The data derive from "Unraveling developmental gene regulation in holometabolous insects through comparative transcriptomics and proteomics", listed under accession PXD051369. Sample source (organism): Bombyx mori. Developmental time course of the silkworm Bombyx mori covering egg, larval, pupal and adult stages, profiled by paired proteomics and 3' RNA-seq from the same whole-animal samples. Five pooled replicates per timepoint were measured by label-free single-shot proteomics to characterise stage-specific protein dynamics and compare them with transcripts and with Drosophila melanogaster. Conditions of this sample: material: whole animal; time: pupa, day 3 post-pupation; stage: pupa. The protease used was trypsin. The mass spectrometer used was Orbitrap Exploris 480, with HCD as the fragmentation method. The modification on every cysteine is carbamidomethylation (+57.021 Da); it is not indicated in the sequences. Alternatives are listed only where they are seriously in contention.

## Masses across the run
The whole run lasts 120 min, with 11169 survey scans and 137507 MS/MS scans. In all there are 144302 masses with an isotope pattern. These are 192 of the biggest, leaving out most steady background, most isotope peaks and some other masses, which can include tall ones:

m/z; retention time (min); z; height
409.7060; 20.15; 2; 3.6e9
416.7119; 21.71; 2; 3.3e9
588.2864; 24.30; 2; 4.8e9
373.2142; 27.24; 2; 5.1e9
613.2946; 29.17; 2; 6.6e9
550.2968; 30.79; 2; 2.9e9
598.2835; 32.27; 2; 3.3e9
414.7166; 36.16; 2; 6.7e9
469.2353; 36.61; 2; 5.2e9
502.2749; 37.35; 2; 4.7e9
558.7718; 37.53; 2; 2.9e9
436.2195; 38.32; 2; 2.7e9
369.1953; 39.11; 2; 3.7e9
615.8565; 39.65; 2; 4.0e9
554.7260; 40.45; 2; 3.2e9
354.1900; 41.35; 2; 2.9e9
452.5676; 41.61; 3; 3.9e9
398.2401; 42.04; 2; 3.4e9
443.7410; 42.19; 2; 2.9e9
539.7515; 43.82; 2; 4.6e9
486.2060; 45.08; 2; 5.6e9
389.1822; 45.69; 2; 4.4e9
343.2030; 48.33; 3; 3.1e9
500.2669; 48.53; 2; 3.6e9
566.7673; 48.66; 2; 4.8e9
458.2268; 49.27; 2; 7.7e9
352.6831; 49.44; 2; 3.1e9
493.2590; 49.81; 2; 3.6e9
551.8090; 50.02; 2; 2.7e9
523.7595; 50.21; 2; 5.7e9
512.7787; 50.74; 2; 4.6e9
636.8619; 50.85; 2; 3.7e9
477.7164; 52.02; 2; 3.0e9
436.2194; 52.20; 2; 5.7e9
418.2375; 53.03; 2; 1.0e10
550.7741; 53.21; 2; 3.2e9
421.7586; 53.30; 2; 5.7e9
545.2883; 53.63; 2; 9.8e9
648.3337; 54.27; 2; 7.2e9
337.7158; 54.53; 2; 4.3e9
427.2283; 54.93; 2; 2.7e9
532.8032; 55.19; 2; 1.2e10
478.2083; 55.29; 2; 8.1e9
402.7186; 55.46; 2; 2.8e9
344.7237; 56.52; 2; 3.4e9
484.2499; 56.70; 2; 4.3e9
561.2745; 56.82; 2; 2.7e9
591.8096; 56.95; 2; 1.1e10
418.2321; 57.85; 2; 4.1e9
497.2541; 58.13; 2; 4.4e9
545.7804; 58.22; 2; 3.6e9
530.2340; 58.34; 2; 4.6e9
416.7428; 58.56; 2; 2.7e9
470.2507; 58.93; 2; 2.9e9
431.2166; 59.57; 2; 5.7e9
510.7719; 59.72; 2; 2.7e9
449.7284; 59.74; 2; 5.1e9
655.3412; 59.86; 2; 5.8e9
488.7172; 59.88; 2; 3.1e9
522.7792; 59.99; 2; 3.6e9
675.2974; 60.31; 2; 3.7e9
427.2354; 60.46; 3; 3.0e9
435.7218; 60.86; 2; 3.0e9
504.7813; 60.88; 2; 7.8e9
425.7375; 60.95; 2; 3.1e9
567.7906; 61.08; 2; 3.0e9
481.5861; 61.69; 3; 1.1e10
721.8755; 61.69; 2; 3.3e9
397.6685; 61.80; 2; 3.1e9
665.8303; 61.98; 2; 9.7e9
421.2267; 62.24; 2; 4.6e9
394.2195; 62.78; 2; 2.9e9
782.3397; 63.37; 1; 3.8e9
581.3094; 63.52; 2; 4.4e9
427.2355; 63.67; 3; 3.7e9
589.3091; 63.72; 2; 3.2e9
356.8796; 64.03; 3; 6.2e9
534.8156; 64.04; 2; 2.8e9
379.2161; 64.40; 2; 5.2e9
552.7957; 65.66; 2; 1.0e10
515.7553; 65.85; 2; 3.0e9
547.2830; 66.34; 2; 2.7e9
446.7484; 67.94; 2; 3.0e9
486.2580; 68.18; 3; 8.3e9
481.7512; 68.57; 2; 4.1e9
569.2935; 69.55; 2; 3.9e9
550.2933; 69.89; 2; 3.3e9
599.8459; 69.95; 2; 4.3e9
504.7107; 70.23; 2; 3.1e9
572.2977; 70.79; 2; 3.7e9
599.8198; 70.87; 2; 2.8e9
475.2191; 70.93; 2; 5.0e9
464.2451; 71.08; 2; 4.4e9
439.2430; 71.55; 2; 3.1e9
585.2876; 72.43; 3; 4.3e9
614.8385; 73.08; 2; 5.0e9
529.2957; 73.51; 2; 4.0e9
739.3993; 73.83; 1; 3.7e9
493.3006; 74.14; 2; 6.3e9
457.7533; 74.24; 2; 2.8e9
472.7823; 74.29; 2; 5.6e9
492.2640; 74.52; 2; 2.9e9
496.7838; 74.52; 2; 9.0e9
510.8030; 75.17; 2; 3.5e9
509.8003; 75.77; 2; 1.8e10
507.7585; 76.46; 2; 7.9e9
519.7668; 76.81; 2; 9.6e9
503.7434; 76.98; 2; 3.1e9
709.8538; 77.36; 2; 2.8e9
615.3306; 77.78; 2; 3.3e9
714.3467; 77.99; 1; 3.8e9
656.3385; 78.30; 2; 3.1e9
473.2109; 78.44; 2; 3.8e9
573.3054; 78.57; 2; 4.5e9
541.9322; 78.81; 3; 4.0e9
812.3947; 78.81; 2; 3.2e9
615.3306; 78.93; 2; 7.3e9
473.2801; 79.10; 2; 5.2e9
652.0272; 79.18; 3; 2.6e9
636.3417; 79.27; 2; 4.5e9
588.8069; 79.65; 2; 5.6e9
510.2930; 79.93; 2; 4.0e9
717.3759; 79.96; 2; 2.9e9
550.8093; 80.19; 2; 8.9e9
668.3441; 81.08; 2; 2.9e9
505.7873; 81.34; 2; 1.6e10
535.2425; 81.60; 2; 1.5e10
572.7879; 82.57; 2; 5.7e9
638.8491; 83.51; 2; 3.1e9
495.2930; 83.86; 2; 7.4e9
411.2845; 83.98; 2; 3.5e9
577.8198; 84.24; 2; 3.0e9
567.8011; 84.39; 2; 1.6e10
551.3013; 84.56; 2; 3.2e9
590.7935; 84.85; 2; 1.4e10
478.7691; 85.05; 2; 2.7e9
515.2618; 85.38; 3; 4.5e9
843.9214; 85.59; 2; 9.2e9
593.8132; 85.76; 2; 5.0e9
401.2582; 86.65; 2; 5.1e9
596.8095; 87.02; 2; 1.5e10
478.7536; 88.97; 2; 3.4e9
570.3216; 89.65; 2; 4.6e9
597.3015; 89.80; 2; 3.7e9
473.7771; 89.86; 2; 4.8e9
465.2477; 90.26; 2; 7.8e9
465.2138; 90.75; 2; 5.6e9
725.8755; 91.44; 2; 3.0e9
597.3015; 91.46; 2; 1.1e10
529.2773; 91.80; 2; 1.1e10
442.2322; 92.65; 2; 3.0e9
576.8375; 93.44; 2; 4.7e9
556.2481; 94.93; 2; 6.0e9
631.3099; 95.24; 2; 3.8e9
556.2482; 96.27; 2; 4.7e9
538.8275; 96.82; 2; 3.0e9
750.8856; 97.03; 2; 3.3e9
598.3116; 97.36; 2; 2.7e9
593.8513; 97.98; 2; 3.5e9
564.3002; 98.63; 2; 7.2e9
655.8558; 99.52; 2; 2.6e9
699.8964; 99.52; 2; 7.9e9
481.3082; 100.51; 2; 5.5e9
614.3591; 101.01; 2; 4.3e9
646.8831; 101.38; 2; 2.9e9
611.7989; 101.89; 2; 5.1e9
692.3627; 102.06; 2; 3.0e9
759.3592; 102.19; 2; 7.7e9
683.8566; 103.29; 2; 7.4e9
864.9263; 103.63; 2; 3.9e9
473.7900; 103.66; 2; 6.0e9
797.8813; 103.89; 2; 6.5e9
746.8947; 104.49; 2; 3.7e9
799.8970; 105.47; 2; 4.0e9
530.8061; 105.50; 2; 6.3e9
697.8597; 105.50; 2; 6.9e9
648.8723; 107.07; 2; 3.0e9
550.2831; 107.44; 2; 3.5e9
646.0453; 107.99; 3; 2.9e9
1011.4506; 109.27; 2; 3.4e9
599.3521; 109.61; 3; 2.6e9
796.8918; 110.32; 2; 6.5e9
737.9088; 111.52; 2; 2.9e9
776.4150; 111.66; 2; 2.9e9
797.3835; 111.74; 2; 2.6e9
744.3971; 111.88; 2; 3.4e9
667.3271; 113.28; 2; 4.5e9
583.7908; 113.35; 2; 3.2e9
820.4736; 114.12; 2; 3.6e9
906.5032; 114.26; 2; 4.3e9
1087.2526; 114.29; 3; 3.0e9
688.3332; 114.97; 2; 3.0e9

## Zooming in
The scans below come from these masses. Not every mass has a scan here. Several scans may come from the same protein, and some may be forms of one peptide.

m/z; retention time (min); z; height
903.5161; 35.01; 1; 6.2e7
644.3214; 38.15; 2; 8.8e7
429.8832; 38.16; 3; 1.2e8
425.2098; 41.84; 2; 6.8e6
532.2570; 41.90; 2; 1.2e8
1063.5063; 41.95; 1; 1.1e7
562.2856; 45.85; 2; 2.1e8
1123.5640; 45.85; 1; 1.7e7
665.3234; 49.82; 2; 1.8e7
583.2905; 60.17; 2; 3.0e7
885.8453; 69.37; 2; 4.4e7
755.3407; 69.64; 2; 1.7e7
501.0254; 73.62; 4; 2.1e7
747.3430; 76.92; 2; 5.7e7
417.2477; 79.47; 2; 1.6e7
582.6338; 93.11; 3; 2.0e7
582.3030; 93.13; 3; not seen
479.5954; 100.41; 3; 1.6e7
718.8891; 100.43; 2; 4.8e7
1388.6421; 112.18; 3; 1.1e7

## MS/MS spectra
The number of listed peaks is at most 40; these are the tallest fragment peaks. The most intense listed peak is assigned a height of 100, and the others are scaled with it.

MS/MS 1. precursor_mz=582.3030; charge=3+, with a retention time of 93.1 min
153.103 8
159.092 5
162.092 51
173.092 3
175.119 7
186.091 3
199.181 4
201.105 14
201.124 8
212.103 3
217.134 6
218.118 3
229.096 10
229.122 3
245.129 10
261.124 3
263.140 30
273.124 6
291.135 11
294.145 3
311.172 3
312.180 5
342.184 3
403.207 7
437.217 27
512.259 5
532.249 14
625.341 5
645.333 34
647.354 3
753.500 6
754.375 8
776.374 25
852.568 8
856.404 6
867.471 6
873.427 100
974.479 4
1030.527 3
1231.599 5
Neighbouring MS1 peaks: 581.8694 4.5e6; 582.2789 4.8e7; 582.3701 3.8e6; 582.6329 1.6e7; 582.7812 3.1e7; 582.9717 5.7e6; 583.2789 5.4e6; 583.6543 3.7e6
Top hit: VETALSNYLELAEHR
Reliability: 0.90
Alternatives: none close
Source protein: Lipocalin/cytosolic fatty-acid binding domain-containing protein (A0A8R2R486)
Interpreted peaks:
153.103 8 ?
159.092 5 ?
162.092 51 ?
173.092 3 ?
175.119 7 y1
186.091 3 ?
199.181 4 ?
201.105 14 ?
201.124 8 a2
212.103 3 ?
217.134 6 ?
218.118 3 ?
229.096 10 ?
229.122 3 b2
245.129 10 ?
261.124 3 ?
263.140 30 ?
273.124 6 ?
291.135 11 ?
294.145 3 ?
311.172 3 ?
312.180 5 y2
342.184 3 ?
403.207 7 ?
437.217 27 ?
512.259 5 y4
532.249 14 ?
625.341 5 y5
645.333 34 ?
647.354 3 ?
753.500 6 ?
754.375 8 y6
776.374 25 ?
852.568 8 ?
856.404 6 ?
867.471 6 y7
873.427 100 ?
974.479 4 b9-NH3
1030.527 3 y8
1231.599 5 y10

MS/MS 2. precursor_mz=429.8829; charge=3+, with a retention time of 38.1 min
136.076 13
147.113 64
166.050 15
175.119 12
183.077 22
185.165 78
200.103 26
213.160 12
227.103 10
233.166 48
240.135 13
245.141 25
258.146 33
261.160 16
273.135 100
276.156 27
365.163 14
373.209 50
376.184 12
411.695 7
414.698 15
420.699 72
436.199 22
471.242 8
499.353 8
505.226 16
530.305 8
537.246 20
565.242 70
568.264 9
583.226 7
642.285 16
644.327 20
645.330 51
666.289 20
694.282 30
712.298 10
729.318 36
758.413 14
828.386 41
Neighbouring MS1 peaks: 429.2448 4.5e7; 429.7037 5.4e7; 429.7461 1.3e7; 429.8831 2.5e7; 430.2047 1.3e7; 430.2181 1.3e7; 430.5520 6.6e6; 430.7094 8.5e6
Top hit: AQFIVSHEGGDK
Reliability: 0.99
Alternatives: none close
Source protein: Lipocalin/cytosolic fatty-acid binding domain-containing protein (A0A8R2R486)
Interpreted peaks:
136.076 13 ?
147.113 64 y1
166.050 15 ?
175.119 12 ?
183.077 22 b2-NH3
185.165 78 ?
200.103 26 b2
213.160 12 ?
227.103 10 ?
233.166 48 ?
240.135 13 ?
245.141 25 ?
258.146 33 ?
261.160 16 ?
273.135 100 ?
276.156 27 ?
365.163 14 y7^2
373.209 50 ?
376.184 12 y4
411.695 7 ?
414.698 15 y8^2
420.699 72 ?
436.199 22 ?
471.242 8 y9^2
499.353 8 ?
505.226 16 y5
530.305 8 ?
537.246 20 ?
565.242 70 ?
568.264 9 ?
583.226 7 ?
642.285 16 y6
644.327 20 ?
645.330 51 ?
666.289 20 ?
694.282 30 ?
712.298 10 y7-NH3
729.318 36 y7
758.413 14 ?
828.386 41 y8

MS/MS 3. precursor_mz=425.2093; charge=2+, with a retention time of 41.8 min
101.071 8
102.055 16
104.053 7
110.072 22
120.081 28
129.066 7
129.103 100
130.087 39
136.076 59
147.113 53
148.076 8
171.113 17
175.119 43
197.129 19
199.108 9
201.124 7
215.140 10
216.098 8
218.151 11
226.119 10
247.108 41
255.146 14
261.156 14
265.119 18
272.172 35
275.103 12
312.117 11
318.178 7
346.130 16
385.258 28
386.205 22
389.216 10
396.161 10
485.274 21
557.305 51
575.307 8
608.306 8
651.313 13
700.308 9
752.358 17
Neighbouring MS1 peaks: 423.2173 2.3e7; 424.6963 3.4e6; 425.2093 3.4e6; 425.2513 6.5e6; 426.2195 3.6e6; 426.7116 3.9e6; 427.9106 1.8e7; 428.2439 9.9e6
Top hit: PTFDAGNK
Reliability: 0.99
Alternatives: none close
Source protein: Lipocalin/cytosolic fatty-acid binding domain-containing protein (A0A8R2R486)
Interpreted peaks:
101.071 8 ?
102.055 16 ?
104.053 7 ?
110.072 22 ?
120.081 28 immonium F
129.066 7 ?
129.103 100 y1-H2O
130.087 39 y1-NH3
136.076 59 ?
147.113 53 y1
148.076 8 ?
171.113 17 a2
175.119 43 ?
197.129 19 ?
199.108 9 b2
201.124 7 ?
215.140 10 ?
216.098 8 ?
218.151 11 ?
226.119 10 ?
247.108 41 ?
255.146 14 ?
261.156 14 y2
265.119 18 ?
272.172 35 ?
275.103 12 ?
312.117 11 ?
318.178 7 y3
346.130 16 ?
385.258 28 ?
386.205 22 ?
389.216 10 y4
396.161 10 ?
485.274 21 ?
557.305 51 ?
575.307 8 ?
608.306 8 ?
651.313 13 y6
700.308 9 ?
752.358 17 y7

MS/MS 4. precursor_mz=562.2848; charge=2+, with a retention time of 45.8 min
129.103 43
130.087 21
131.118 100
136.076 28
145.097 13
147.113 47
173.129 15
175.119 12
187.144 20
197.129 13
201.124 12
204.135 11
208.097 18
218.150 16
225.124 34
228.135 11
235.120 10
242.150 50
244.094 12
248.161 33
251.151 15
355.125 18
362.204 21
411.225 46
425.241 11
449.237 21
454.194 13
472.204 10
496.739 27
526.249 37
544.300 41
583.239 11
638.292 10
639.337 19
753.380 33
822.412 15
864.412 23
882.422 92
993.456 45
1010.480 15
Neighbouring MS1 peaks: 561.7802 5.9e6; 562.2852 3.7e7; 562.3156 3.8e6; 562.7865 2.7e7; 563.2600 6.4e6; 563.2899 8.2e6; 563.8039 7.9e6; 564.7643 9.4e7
Top hit: LQENLDYTK
Reliability: 0.99
Alternatives: none close
Source protein: Lipocalin/cytosolic fatty-acid binding domain-containing protein (A0A8R2R486)
Interpreted peaks:
129.103 43 y1-H2O
130.087 21 y1-NH3
131.118 100 ?
136.076 28 immonium Y
145.097 13 ?
147.113 47 y1
173.129 15 ?
175.119 12 ?
187.144 20 ?
197.129 13 ?
201.124 12 ?
204.135 11 ?
208.097 18 ?
218.150 16 ?
225.124 34 b2-NH3
228.135 11 internal-NL
235.120 10 ?
242.150 50 b2
244.094 12 internal-EN
248.161 33 y2
251.151 15 ?
355.125 18 ?
362.204 21 ?
411.225 46 y3
425.241 11 ?
449.237 21 ?
454.194 13 ?
472.204 10 internal-ENLD
496.739 27 y8-H2O^2
526.249 37 y4
544.300 41 ?
583.239 11 ?
638.292 10 ?
639.337 19 y5
753.380 33 y6
822.412 15 ?
864.412 23 y7-H2O
882.422 92 y7
993.456 45 y8-NH3
1010.480 15 y8

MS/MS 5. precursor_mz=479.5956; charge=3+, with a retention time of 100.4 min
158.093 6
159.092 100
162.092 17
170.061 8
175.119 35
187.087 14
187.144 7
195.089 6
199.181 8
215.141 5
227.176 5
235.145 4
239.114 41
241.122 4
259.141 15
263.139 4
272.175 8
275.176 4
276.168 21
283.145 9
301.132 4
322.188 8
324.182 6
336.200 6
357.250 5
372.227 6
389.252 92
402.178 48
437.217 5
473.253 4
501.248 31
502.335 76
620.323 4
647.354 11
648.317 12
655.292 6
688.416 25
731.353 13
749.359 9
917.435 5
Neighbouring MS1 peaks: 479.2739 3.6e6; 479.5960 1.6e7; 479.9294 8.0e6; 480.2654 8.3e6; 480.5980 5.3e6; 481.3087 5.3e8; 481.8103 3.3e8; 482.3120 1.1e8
Top hit: THYVFTWILTR
Reliability: 0.99
Alternatives: none close
Source protein: Lipocalin/cytosolic fatty-acid binding domain-containing protein (A0A8R2R486)
Interpreted peaks:
158.093 6 y1-NH3
159.092 100 immonium W
162.092 17 ?
170.061 8 ?
175.119 35 y1
187.087 14 ?
187.144 7 internal-LT-CO
195.089 6 ?
199.181 8 internal-IL-CO
215.141 5 internal-LT
227.176 5 internal-IL
235.145 4 internal-YV-CO
239.114 41 b2
241.122 4 ?
259.141 15 y2-NH3
263.139 4 internal-YV
272.175 8 ?
275.176 4 ?
276.168 21 y2
283.145 9 ?
301.132 4 internal-HY
322.188 8 ?
324.182 6 ?
336.200 6 y5-NH3^2
357.250 5 ?
372.227 6 y3-NH3
389.252 92 y3
402.178 48 b3
437.217 5 ?
473.253 4 a4
501.248 31 b4
502.335 76 y4
620.323 4 a5
647.354 11 ?
648.317 12 b5
655.292 6 ?
688.416 25 y5
731.353 13 b6-H2O
749.359 9 b6
917.435 5 b7-H2O

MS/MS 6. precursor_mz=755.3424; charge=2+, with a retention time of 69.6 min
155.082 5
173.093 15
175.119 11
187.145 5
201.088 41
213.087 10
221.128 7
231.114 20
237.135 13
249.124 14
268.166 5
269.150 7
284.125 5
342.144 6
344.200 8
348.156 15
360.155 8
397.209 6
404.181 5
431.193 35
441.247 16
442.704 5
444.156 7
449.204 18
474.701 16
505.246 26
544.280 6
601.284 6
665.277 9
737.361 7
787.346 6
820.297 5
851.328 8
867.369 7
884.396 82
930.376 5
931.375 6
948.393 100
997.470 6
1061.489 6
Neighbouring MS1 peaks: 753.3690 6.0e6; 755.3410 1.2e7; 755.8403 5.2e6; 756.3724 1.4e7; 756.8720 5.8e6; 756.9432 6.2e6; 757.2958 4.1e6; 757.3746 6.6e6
Top hit: AEFTLPGECPNM(ox)K
Reliability: 0.95
Alternatives: none close
Source protein: Lipocalin/cytosolic fatty-acid binding domain-containing protein (A0A8R2R486)
Interpreted peaks:
155.082 5 internal-PG
173.093 15 a2
175.119 11 ?
187.145 5 ?
201.088 41 b2
213.087 10 ?
221.128 7 internal-FT-CO
231.114 20 internal-FT-H2O
237.135 13 ?
249.124 14 internal-FT
268.166 5 internal-LPG
269.150 7 ?
284.125 5 internal-PGE
342.144 6 ?
344.200 8 ?
348.156 15 b3
360.155 8 ?
397.209 6 internal-LPGE
404.181 5 ?
431.193 35 b4-H2O
441.247 16 y4-CH4SO
442.704 5 y8-CH4SO^2
444.156 7 internal-PGEC
449.204 18 b4
474.701 16 y8^2
505.246 26 y4
544.280 6 b5-H2O
601.284 6 ?
665.277 9 y5
737.361 7 ?
787.346 6 y7-CH4SO
820.297 5 ?
851.328 8 ?
867.369 7 ?
884.396 82 y8-CH4SO
930.376 5 y8-H2O
931.375 6 y8-NH3
948.393 100 y8
997.470 6 ?
1061.489 6 ?

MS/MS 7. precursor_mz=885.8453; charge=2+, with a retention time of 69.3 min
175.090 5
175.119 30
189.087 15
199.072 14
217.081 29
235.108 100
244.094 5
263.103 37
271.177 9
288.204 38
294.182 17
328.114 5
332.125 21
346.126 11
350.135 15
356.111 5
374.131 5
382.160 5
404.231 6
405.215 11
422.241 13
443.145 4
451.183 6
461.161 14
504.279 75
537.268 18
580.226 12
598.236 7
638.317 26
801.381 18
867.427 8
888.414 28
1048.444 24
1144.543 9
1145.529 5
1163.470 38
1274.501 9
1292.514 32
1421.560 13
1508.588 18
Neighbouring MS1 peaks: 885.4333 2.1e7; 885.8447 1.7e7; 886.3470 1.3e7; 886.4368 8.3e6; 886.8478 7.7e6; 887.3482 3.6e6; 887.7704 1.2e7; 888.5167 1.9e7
Top hit: DFSEEDCSYTDQFK
Reliability: 0.99
Alternatives: none close
Source protein: Lipocalin/cytosolic fatty-acid binding domain-containing protein (A0A8R2R486)
Interpreted peaks:
175.090 5 ?
175.119 30 ?
189.087 15 internal-SE-CO
199.072 14 internal-SE-H2O
217.081 29 internal-SE
235.108 100 a2
244.094 5 internal-DQ
263.103 37 b2
271.177 9 ?
288.204 38 ?
294.182 17 y2
328.114 5 internal-SEE-H2O
332.125 21 b3-H2O
346.126 11 internal-SEE
350.135 15 b3
356.111 5 ?
374.131 5 ?
382.160 5 ?
404.231 6 y3-H2O
405.215 11 y3-NH3
422.241 13 y3
443.145 4 ?
451.183 6 ?
461.161 14 ?
504.279 75 ?
537.268 18 y4
580.226 12 ?
598.236 7 ?
638.317 26 y5
801.381 18 y6
867.427 8 ?
888.414 28 y7
1048.444 24 y8
1144.543 9 ?
1145.529 5 ?
1163.470 38 y9
1274.501 9 y10-H2O
1292.514 32 y10
1421.560 13 y11
1508.588 18 y12

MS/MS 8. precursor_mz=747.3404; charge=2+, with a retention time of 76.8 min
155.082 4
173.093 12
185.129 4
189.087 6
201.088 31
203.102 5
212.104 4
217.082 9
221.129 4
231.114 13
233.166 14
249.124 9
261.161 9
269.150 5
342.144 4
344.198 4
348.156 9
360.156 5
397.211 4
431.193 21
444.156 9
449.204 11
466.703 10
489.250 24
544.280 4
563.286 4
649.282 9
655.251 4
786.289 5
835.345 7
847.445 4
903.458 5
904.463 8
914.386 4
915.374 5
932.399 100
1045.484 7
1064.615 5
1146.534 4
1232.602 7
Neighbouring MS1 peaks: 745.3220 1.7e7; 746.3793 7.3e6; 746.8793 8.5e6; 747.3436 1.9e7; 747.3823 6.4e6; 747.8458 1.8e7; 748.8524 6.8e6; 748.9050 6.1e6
Against scan 6, the neutral mass is about 16.00 Da lighter. The peaks in common include scan 6's b2, b3 and b4. Moved by the same mass, divided by the ion's charge: scan 6's y4 to 489.250, y5 to 649.282, y8 to 932.399, y8^2 to 466.703.
Top hit: AEFTLPGECPNMK
Reliability: 0.99
Alternatives: none close
Source protein: Lipocalin/cytosolic fatty-acid binding domain-containing protein (A0A8R2R486)
Interpreted peaks:
155.082 4 internal-PG
173.093 12 a2
185.129 4 ?
189.087 6 ?
201.088 31 b2
203.102 5 ?
212.104 4 internal-PN
217.082 9 ?
221.129 4 internal-FT-CO
231.114 13 internal-FT-H2O
233.166 14 ?
249.124 9 internal-FT
261.161 9 ?
269.150 5 ?
342.144 4 ?
344.198 4 ?
348.156 9 b3
360.156 5 ?
397.211 4 internal-LPGE
431.193 21 b4-H2O
444.156 9 internal-PGEC
449.204 11 b4
466.703 10 y8^2
489.250 24 y4
544.280 4 b5-H2O
563.286 4 ?
649.282 9 y5
655.251 4 internal-PGECPN
786.289 5 ?
835.345 7 y7
847.445 4 ?
903.458 5 ?
904.463 8 ?
914.386 4 y8-H2O
915.374 5 y8-NH3
932.399 100 y8
1045.484 7 y9
1064.615 5 ?
1146.534 4 y10
1232.602 7 ?

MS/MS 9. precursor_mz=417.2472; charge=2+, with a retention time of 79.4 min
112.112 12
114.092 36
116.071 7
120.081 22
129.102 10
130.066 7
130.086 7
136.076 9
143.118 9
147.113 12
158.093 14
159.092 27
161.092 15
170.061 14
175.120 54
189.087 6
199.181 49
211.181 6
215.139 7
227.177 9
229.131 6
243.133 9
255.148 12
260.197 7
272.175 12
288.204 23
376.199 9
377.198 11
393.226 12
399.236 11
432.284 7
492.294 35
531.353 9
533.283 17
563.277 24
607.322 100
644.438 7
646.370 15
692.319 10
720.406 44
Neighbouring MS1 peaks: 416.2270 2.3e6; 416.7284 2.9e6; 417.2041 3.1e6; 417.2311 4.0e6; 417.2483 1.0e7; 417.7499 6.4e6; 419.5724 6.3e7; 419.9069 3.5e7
Top hit: ILDVFAR
Reliability: 0.50
Alternatives: LLDVFAR, 0.50
Source protein: Uncharacterized protein (A0A8R2G6W4)
Interpreted peaks (first sequence):
112.112 12 ?
114.092 36 ?
116.071 7 ?
120.081 22 immonium F
129.102 10 ?
130.066 7 ?
130.086 7 ?
136.076 9 ?
143.118 9 ?
147.113 12 ?
158.093 14 y1-NH3
159.092 27 ?
161.092 15 ?
170.061 14 ?
175.120 54 y1
189.087 6 ?
199.181 49 a2
211.181 6 ?
215.139 7 ?
227.177 9 b2
229.131 6 y2-NH3
243.133 9 ?
255.148 12 ?
260.197 7 ?
272.175 12 ?
288.204 23 ?
376.199 9 y3-NH3
377.198 11 ?
393.226 12 y3
399.236 11 ?
432.284 7 ?
492.294 35 y4
531.353 9 ?
533.283 17 ?
563.277 24 ?
607.322 100 y5
644.438 7 ?
646.370 15 ?
692.319 10 ?
720.406 44 y6

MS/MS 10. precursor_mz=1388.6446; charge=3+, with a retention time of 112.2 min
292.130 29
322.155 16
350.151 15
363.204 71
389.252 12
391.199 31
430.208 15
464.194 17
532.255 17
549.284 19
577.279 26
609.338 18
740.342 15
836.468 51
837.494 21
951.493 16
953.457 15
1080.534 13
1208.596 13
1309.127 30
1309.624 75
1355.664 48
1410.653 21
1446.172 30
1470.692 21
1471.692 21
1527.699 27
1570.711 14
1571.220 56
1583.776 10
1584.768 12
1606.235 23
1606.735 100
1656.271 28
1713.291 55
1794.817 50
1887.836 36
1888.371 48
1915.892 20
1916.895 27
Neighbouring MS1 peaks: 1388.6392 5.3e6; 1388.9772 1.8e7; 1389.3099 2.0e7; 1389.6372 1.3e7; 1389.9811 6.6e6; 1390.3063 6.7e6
Top hit: FSGVWYNVASYASDGRPIYDCATLDFQEDNLGYTLR
Reliability: 0.90
Alternatives: none close
Source protein: Lipocalin/cytosolic fatty-acid binding domain-containing protein (A0A8R2R486)
Interpreted peaks:
292.130 29 b3
322.155 16 ?
350.151 15 ?
363.204 71 a4
389.252 12 y3
391.199 31 b4
430.208 15 internal-SGVW
464.194 17 internal-WYN
532.255 17 y9-NH3^2
549.284 19 a5
577.279 26 b5
609.338 18 y5
740.342 15 b6
836.468 51 y7
837.494 21 ?
951.493 16 y8
953.457 15 b8
1080.534 13 y9
1208.596 13 y10
1309.127 30 y22^2
1309.624 75 y22^2 13C
1355.664 48 y11
1410.653 21 ?
1446.172 30 ?
1470.692 21 y12
1471.692 21 y12 13C
1527.699 27 ?
1570.711 14 y27^2
1571.220 56 ?
1583.776 10 y13
1584.768 12 y13 13C
1606.235 23 y28^2
1606.735 100 ?
1656.271 28 ?
1713.291 55 ?
1794.817 50 ?
1887.836 36 ?
1888.371 48 ?
1915.892 20 y16
1916.895 27 y16 13C

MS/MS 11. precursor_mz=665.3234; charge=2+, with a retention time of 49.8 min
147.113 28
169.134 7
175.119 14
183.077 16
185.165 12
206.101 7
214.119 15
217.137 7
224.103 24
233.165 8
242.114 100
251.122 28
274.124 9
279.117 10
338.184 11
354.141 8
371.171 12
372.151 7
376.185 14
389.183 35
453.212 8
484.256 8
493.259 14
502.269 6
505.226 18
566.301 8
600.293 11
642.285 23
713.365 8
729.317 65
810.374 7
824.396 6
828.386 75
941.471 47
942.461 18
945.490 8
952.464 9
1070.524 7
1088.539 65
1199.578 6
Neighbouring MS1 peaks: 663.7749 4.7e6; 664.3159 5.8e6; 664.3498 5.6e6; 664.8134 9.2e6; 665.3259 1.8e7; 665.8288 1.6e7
Relative to scan 2, the neutral mass is about 42.01 Da heavier. Recurring here: scan 2's y1, y4, y5, y6, y7 and y8. Moved by the same mass: scan 2's b2 to 242.114.
Top hit: (ac)-AQFIVSHEGGDK
Reliability: 0.55
Alternatives: none of these, 0.45
Source protein: Lipocalin/cytosolic fatty-acid binding domain-containing protein (A0A8R2R486), if the peptide is right
Interpreted peaks:
147.113 28 y1
169.134 7 ?
175.119 14 ?
183.077 16 ?
185.165 12 ?
206.101 7 ?
214.119 15 a2
217.137 7 ?
224.103 24 b2-H2O
233.165 8 ?
242.114 100 b2
251.122 28 ?
274.124 9 ?
279.117 10 ?
338.184 11 ?
354.141 8 internal-SHE
371.171 12 b3-H2O
372.151 7 ?
376.185 14 y4
389.183 35 b3
453.212 8 internal-VSHE
484.256 8 b4-H2O
493.259 14 ?
502.269 6 b4
505.226 18 y5
566.301 8 ?
600.293 11 y11-NH3^2
642.285 23 y6
713.365 8 ?
729.317 65 y7
810.374 7 y8-H2O
824.396 6 ?
828.386 75 y8
941.471 47 y9
942.461 18 ?
945.490 8 ?
952.464 9 ?
1070.524 7 y10-H2O
1088.539 65 y10
1199.578 6 y11-NH3

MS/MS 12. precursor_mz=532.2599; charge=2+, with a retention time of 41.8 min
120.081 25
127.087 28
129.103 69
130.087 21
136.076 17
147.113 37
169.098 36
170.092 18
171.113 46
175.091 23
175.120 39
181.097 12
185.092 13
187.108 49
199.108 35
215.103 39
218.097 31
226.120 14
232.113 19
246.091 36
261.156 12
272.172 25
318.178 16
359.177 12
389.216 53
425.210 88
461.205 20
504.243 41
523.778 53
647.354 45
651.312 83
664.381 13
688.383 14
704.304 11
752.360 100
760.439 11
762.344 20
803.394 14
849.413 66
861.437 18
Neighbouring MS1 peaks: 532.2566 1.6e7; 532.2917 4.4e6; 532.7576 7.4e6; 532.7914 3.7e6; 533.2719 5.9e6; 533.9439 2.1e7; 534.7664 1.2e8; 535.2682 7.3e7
Against scan 3, the neutral mass is about 214.10 Da heavier. Shared peaks include scan 3's y1, y2, y3, y4, y6 and y7.
Top hit: VDPTFDAGNK
Reliability: 0.90
Alternatives: none close
Source protein: Lipocalin/cytosolic fatty-acid binding domain-containing protein (A0A8R2R486)
Interpreted peaks:
120.081 25 immonium F
127.087 28 ?
129.103 69 y1-H2O
130.087 21 y1-NH3
136.076 17 ?
147.113 37 y1
169.098 36 ?
170.092 18 ?
171.113 46 internal-PT-CO
175.091 23 ?
175.120 39 ?
181.097 12 internal-PT-H2O
185.092 13 ?
187.108 49 a2
199.108 35 internal-PT
215.103 39 b2
218.097 31 ?
226.120 14 ?
232.113 19 ?
246.091 36 ?
261.156 12 y2
272.172 25 ?
318.178 16 y3
359.177 12 ?
389.216 53 y4
425.210 88 y8^2
461.205 20 internal-DPTF
504.243 41 y5
523.778 53 ?
647.354 45 ?
651.312 83 y6
664.381 13 ?
688.383 14 ?
704.304 11 ?
752.360 100 y7
760.439 11 ?
762.344 20 ?
803.394 14 ?
849.413 66 y8
861.437 18 ?

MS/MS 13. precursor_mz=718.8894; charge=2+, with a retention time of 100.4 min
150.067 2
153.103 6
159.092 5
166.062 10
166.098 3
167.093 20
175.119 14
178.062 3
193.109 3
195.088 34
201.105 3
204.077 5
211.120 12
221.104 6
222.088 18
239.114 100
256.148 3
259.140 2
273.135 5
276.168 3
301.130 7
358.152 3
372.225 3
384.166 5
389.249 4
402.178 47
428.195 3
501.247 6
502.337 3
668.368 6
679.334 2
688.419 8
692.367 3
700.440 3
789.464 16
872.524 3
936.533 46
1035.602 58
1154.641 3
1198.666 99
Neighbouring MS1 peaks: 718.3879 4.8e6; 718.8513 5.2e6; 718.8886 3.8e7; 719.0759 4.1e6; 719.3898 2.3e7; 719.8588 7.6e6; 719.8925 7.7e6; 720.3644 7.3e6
The same neutral mass as scan 5, in a different charge state and at about the same time. Shared peaks include that scan's b2, b3, b4, y1, y2, y3, y4 and y5.
Top hit: THYVFTWILTR
Reliability: 0.99
Alternatives: none close
Source protein: Lipocalin/cytosolic fatty-acid binding domain-containing protein (A0A8R2R486)
Interpreted peaks:
150.067 2 ?
153.103 6 ?
159.092 5 immonium W
166.062 10 ?
166.098 3 ?
167.093 20 ?
175.119 14 y1
178.062 3 ?
193.109 3 ?
195.088 34 ?
201.105 3 ?
204.077 5 ?
211.120 12 a2
221.104 6 b2-H2O
222.088 18 ?
239.114 100 b2
256.148 3 ?
259.140 2 y2-NH3
273.135 5 internal-HY-CO
276.168 3 y2
301.130 7 internal-HY
358.152 3 ?
372.225 3 y3-NH3
384.166 5 b3-H2O
389.249 4 y3
402.178 47 b3
428.195 3 ?
501.247 6 b4
502.337 3 y4
668.368 6 y10^2
679.334 2 ?
688.419 8 y5
692.367 3 ?
700.440 3 ?
789.464 16 y6
872.524 3 ?
936.533 46 y7
1035.602 58 y8
1154.641 3 ?
1198.666 99 y9

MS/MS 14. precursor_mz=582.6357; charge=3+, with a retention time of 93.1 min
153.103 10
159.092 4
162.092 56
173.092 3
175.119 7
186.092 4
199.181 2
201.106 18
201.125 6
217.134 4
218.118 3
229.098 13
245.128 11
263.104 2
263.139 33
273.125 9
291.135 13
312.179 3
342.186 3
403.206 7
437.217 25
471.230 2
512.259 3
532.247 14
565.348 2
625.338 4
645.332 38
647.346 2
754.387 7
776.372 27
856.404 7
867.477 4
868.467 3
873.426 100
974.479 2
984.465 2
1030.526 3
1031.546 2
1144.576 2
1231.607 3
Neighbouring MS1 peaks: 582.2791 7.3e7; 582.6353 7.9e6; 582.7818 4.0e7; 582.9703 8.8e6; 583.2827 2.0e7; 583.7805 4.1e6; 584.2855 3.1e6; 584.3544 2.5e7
Top hit: VETALSNYLELAEHR at M+1
Reliability: 0.90
Alternatives: none close
Source protein: Lipocalin/cytosolic fatty-acid binding domain-containing protein (A0A8R2R486)
Interpreted peaks:
153.103 10 ?
159.092 4 ?
162.092 56 ?
173.092 3 ?
175.119 7 y1
186.092 4 ?
199.181 2 ?
201.106 18 ?
201.125 6 a2
217.134 4 ?
218.118 3 ?
229.098 13 ?
245.128 11 ?
263.104 2 ?
263.139 33 ?
273.125 9 ?
291.135 13 ?
312.179 3 y2
342.186 3 ?
403.206 7 ?
437.217 25 ?
471.230 2 ?
512.259 3 y4
532.247 14 ?
565.348 2 ?
625.338 4 y5
645.332 38 ?
647.346 2 ?
754.387 7 y6
776.372 27 ?
856.404 7 ?
867.477 4 y7
868.467 3 ?
873.426 100 ?
974.479 2 b9-NH3
984.465 2 ?
1030.526 3 y8
1031.546 2 ?
1144.576 2 y9
1231.607 3 y10

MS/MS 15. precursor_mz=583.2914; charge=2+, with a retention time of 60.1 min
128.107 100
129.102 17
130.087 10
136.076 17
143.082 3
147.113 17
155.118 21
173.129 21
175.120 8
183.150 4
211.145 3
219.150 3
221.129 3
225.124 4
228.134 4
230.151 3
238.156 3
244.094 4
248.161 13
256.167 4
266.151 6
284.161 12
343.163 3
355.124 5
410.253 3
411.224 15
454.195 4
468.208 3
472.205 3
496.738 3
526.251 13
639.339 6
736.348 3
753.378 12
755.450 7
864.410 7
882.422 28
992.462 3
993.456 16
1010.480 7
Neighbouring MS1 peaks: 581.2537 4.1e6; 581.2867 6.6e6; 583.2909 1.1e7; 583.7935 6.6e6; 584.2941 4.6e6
Compared with scan 4, the neutral mass is about 42.01 Da heavier. The peaks in common include scan 4's y1, y2, y3, y4, y5, y6, y7 and y8. Shifted by that mass: scan 4's b2 to 284.161.
Top hit: (ac)-LQENLDYTK
Reliability: 0.85
Alternatives: none of these, 0.15
Source protein: Lipocalin/cytosolic fatty-acid binding domain-containing protein (A0A8R2R486)
Interpreted peaks:
128.107 100 a1
129.102 17 y1-H2O
130.087 10 y1-NH3
136.076 17 immonium Y
143.082 3 ?
147.113 17 y1
155.118 21 ?
173.129 21 ?
175.120 8 ?
183.150 4 ?
211.145 3 ?
219.150 3 ?
221.129 3 ?
225.124 4 ?
228.134 4 internal-NL
230.151 3 y2-H2O
238.156 3 ?
244.094 4 internal-EN
248.161 13 y2
256.167 4 a2
266.151 6 b2-H2O
284.161 12 b2
343.163 3 internal-NLD
355.124 5 ?
410.253 3 ?
411.224 15 y3
454.195 4 ?
468.208 3 ?
472.205 3 internal-ENLD
496.738 3 y8-H2O^2
526.251 13 y4
639.339 6 y5
736.348 3 y6-NH3
753.378 12 y6
755.450 7 ?
864.410 7 y7-H2O
882.422 28 y7
992.462 3 y8-H2O
993.456 16 y8-NH3
1010.480 7 y8

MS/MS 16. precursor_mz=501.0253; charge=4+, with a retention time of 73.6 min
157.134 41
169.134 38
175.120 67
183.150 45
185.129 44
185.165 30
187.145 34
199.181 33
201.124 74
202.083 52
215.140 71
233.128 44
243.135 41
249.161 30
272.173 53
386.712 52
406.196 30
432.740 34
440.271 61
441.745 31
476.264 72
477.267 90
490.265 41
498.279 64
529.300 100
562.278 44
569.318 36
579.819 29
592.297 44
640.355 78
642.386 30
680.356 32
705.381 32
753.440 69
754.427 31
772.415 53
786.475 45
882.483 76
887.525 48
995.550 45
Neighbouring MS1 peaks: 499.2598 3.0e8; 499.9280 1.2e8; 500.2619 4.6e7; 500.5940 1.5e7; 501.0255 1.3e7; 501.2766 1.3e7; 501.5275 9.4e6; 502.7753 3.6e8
Top hit: KVETALSNYLELAEHRK
Reliability: 0.99
Alternatives: none close
Source protein: Lipocalin/cytosolic fatty-acid binding domain-containing protein (A0A8R2R486)
Interpreted peaks:
157.134 41 ?
169.134 38 ?
175.120 67 ?
183.150 45 ?
185.129 44 ?
185.165 30 ?
187.145 34 ?
199.181 33 ?
201.124 74 ?
202.083 52 ?
215.140 71 ?
233.128 44 ?
243.135 41 ?
249.161 30 ?
272.173 53 ?
386.712 52 ?
406.196 30 internal-YLE
432.740 34 y7-H2O^2
440.271 61 y3
441.745 31 y7^2
476.264 72 ?
477.267 90 ?
490.265 41 ?
498.279 64 ?
529.300 100 b5
562.278 44 ?
569.318 36 y4
579.819 29 y9^2
592.297 44 ?
640.355 78 y5
642.386 30 b6
680.356 32 y11^2
705.381 32 ?
753.440 69 y6
754.427 31 ?
772.415 53 y13^2
786.475 45 ?
882.483 76 y7
887.525 48 ?
995.550 45 ?

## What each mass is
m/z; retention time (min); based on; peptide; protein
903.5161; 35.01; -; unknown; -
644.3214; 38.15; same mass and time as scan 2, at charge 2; AQFIVSHEGGDK; Lipocalin/cytosolic fatty-acid binding domain-containing protein (A0A8R2R486)
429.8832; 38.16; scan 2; AQFIVSHEGGDK; Lipocalin/cytosolic fatty-acid binding domain-containing protein (A0A8R2R486)
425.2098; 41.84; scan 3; PTFDAGNK; Lipocalin/cytosolic fatty-acid binding domain-containing protein (A0A8R2R486)
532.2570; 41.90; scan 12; VDPTFDAGNK; Lipocalin/cytosolic fatty-acid binding domain-containing protein (A0A8R2R486)
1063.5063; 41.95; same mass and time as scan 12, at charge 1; VDPTFDAGNK; Lipocalin/cytosolic fatty-acid binding domain-containing protein (A0A8R2R486)
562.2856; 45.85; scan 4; LQENLDYTK; Lipocalin/cytosolic fatty-acid binding domain-containing protein (A0A8R2R486)
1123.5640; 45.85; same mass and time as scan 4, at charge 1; LQENLDYTK; Lipocalin/cytosolic fatty-acid binding domain-containing protein (A0A8R2R486)
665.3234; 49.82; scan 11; (ac)-AQFIVSHEGGDK (uncertain); Lipocalin/cytosolic fatty-acid binding domain-containing protein (A0A8R2R486), if the peptide is right
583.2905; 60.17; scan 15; (ac)-LQENLDYTK; Lipocalin/cytosolic fatty-acid binding domain-containing protein (A0A8R2R486)
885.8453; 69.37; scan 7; DFSEEDCSYTDQFK; Lipocalin/cytosolic fatty-acid binding domain-containing protein (A0A8R2R486)
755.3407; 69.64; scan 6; AEFTLPGECPNM(ox)K; Lipocalin/cytosolic fatty-acid binding domain-containing protein (A0A8R2R486)
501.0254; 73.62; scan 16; KVETALSNYLELAEHRK; Lipocalin/cytosolic fatty-acid binding domain-containing protein (A0A8R2R486)
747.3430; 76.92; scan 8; AEFTLPGECPNMK; Lipocalin/cytosolic fatty-acid binding domain-containing protein (A0A8R2R486)
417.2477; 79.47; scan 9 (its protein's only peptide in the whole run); ILDVFAR (I or L uncertain); Uncharacterized protein (A0A8R2G6W4) (rests on one peptide)
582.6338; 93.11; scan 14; VETALSNYLELAEHR at M+1; Lipocalin/cytosolic fatty-acid binding domain-containing protein (A0A8R2R486)
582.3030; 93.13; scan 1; VETALSNYLELAEHR; Lipocalin/cytosolic fatty-acid binding domain-containing protein (A0A8R2R486)
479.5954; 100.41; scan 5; THYVFTWILTR; Lipocalin/cytosolic fatty-acid binding domain-containing protein (A0A8R2R486)
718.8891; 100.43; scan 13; THYVFTWILTR; Lipocalin/cytosolic fatty-acid binding domain-containing protein (A0A8R2R486)
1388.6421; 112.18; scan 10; FSGVWYNVASYASDGRPIYDCATLDFQEDNLGYTLR; Lipocalin/cytosolic fatty-acid binding domain-containing protein (A0A8R2R486)

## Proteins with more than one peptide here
- Scans 1, 2, 3, 4, 5, 6, 7, 8, 10, 12, 13, 14, 15 and 16: 10 peptides of Lipocalin/cytosolic fatty-acid binding domain-containing protein (A0A8R2R486). These scans cover residues 16-73, 93-114, 145-155, 167-183 and 189-202 of its 211 residues. Scan 11 may belong here too.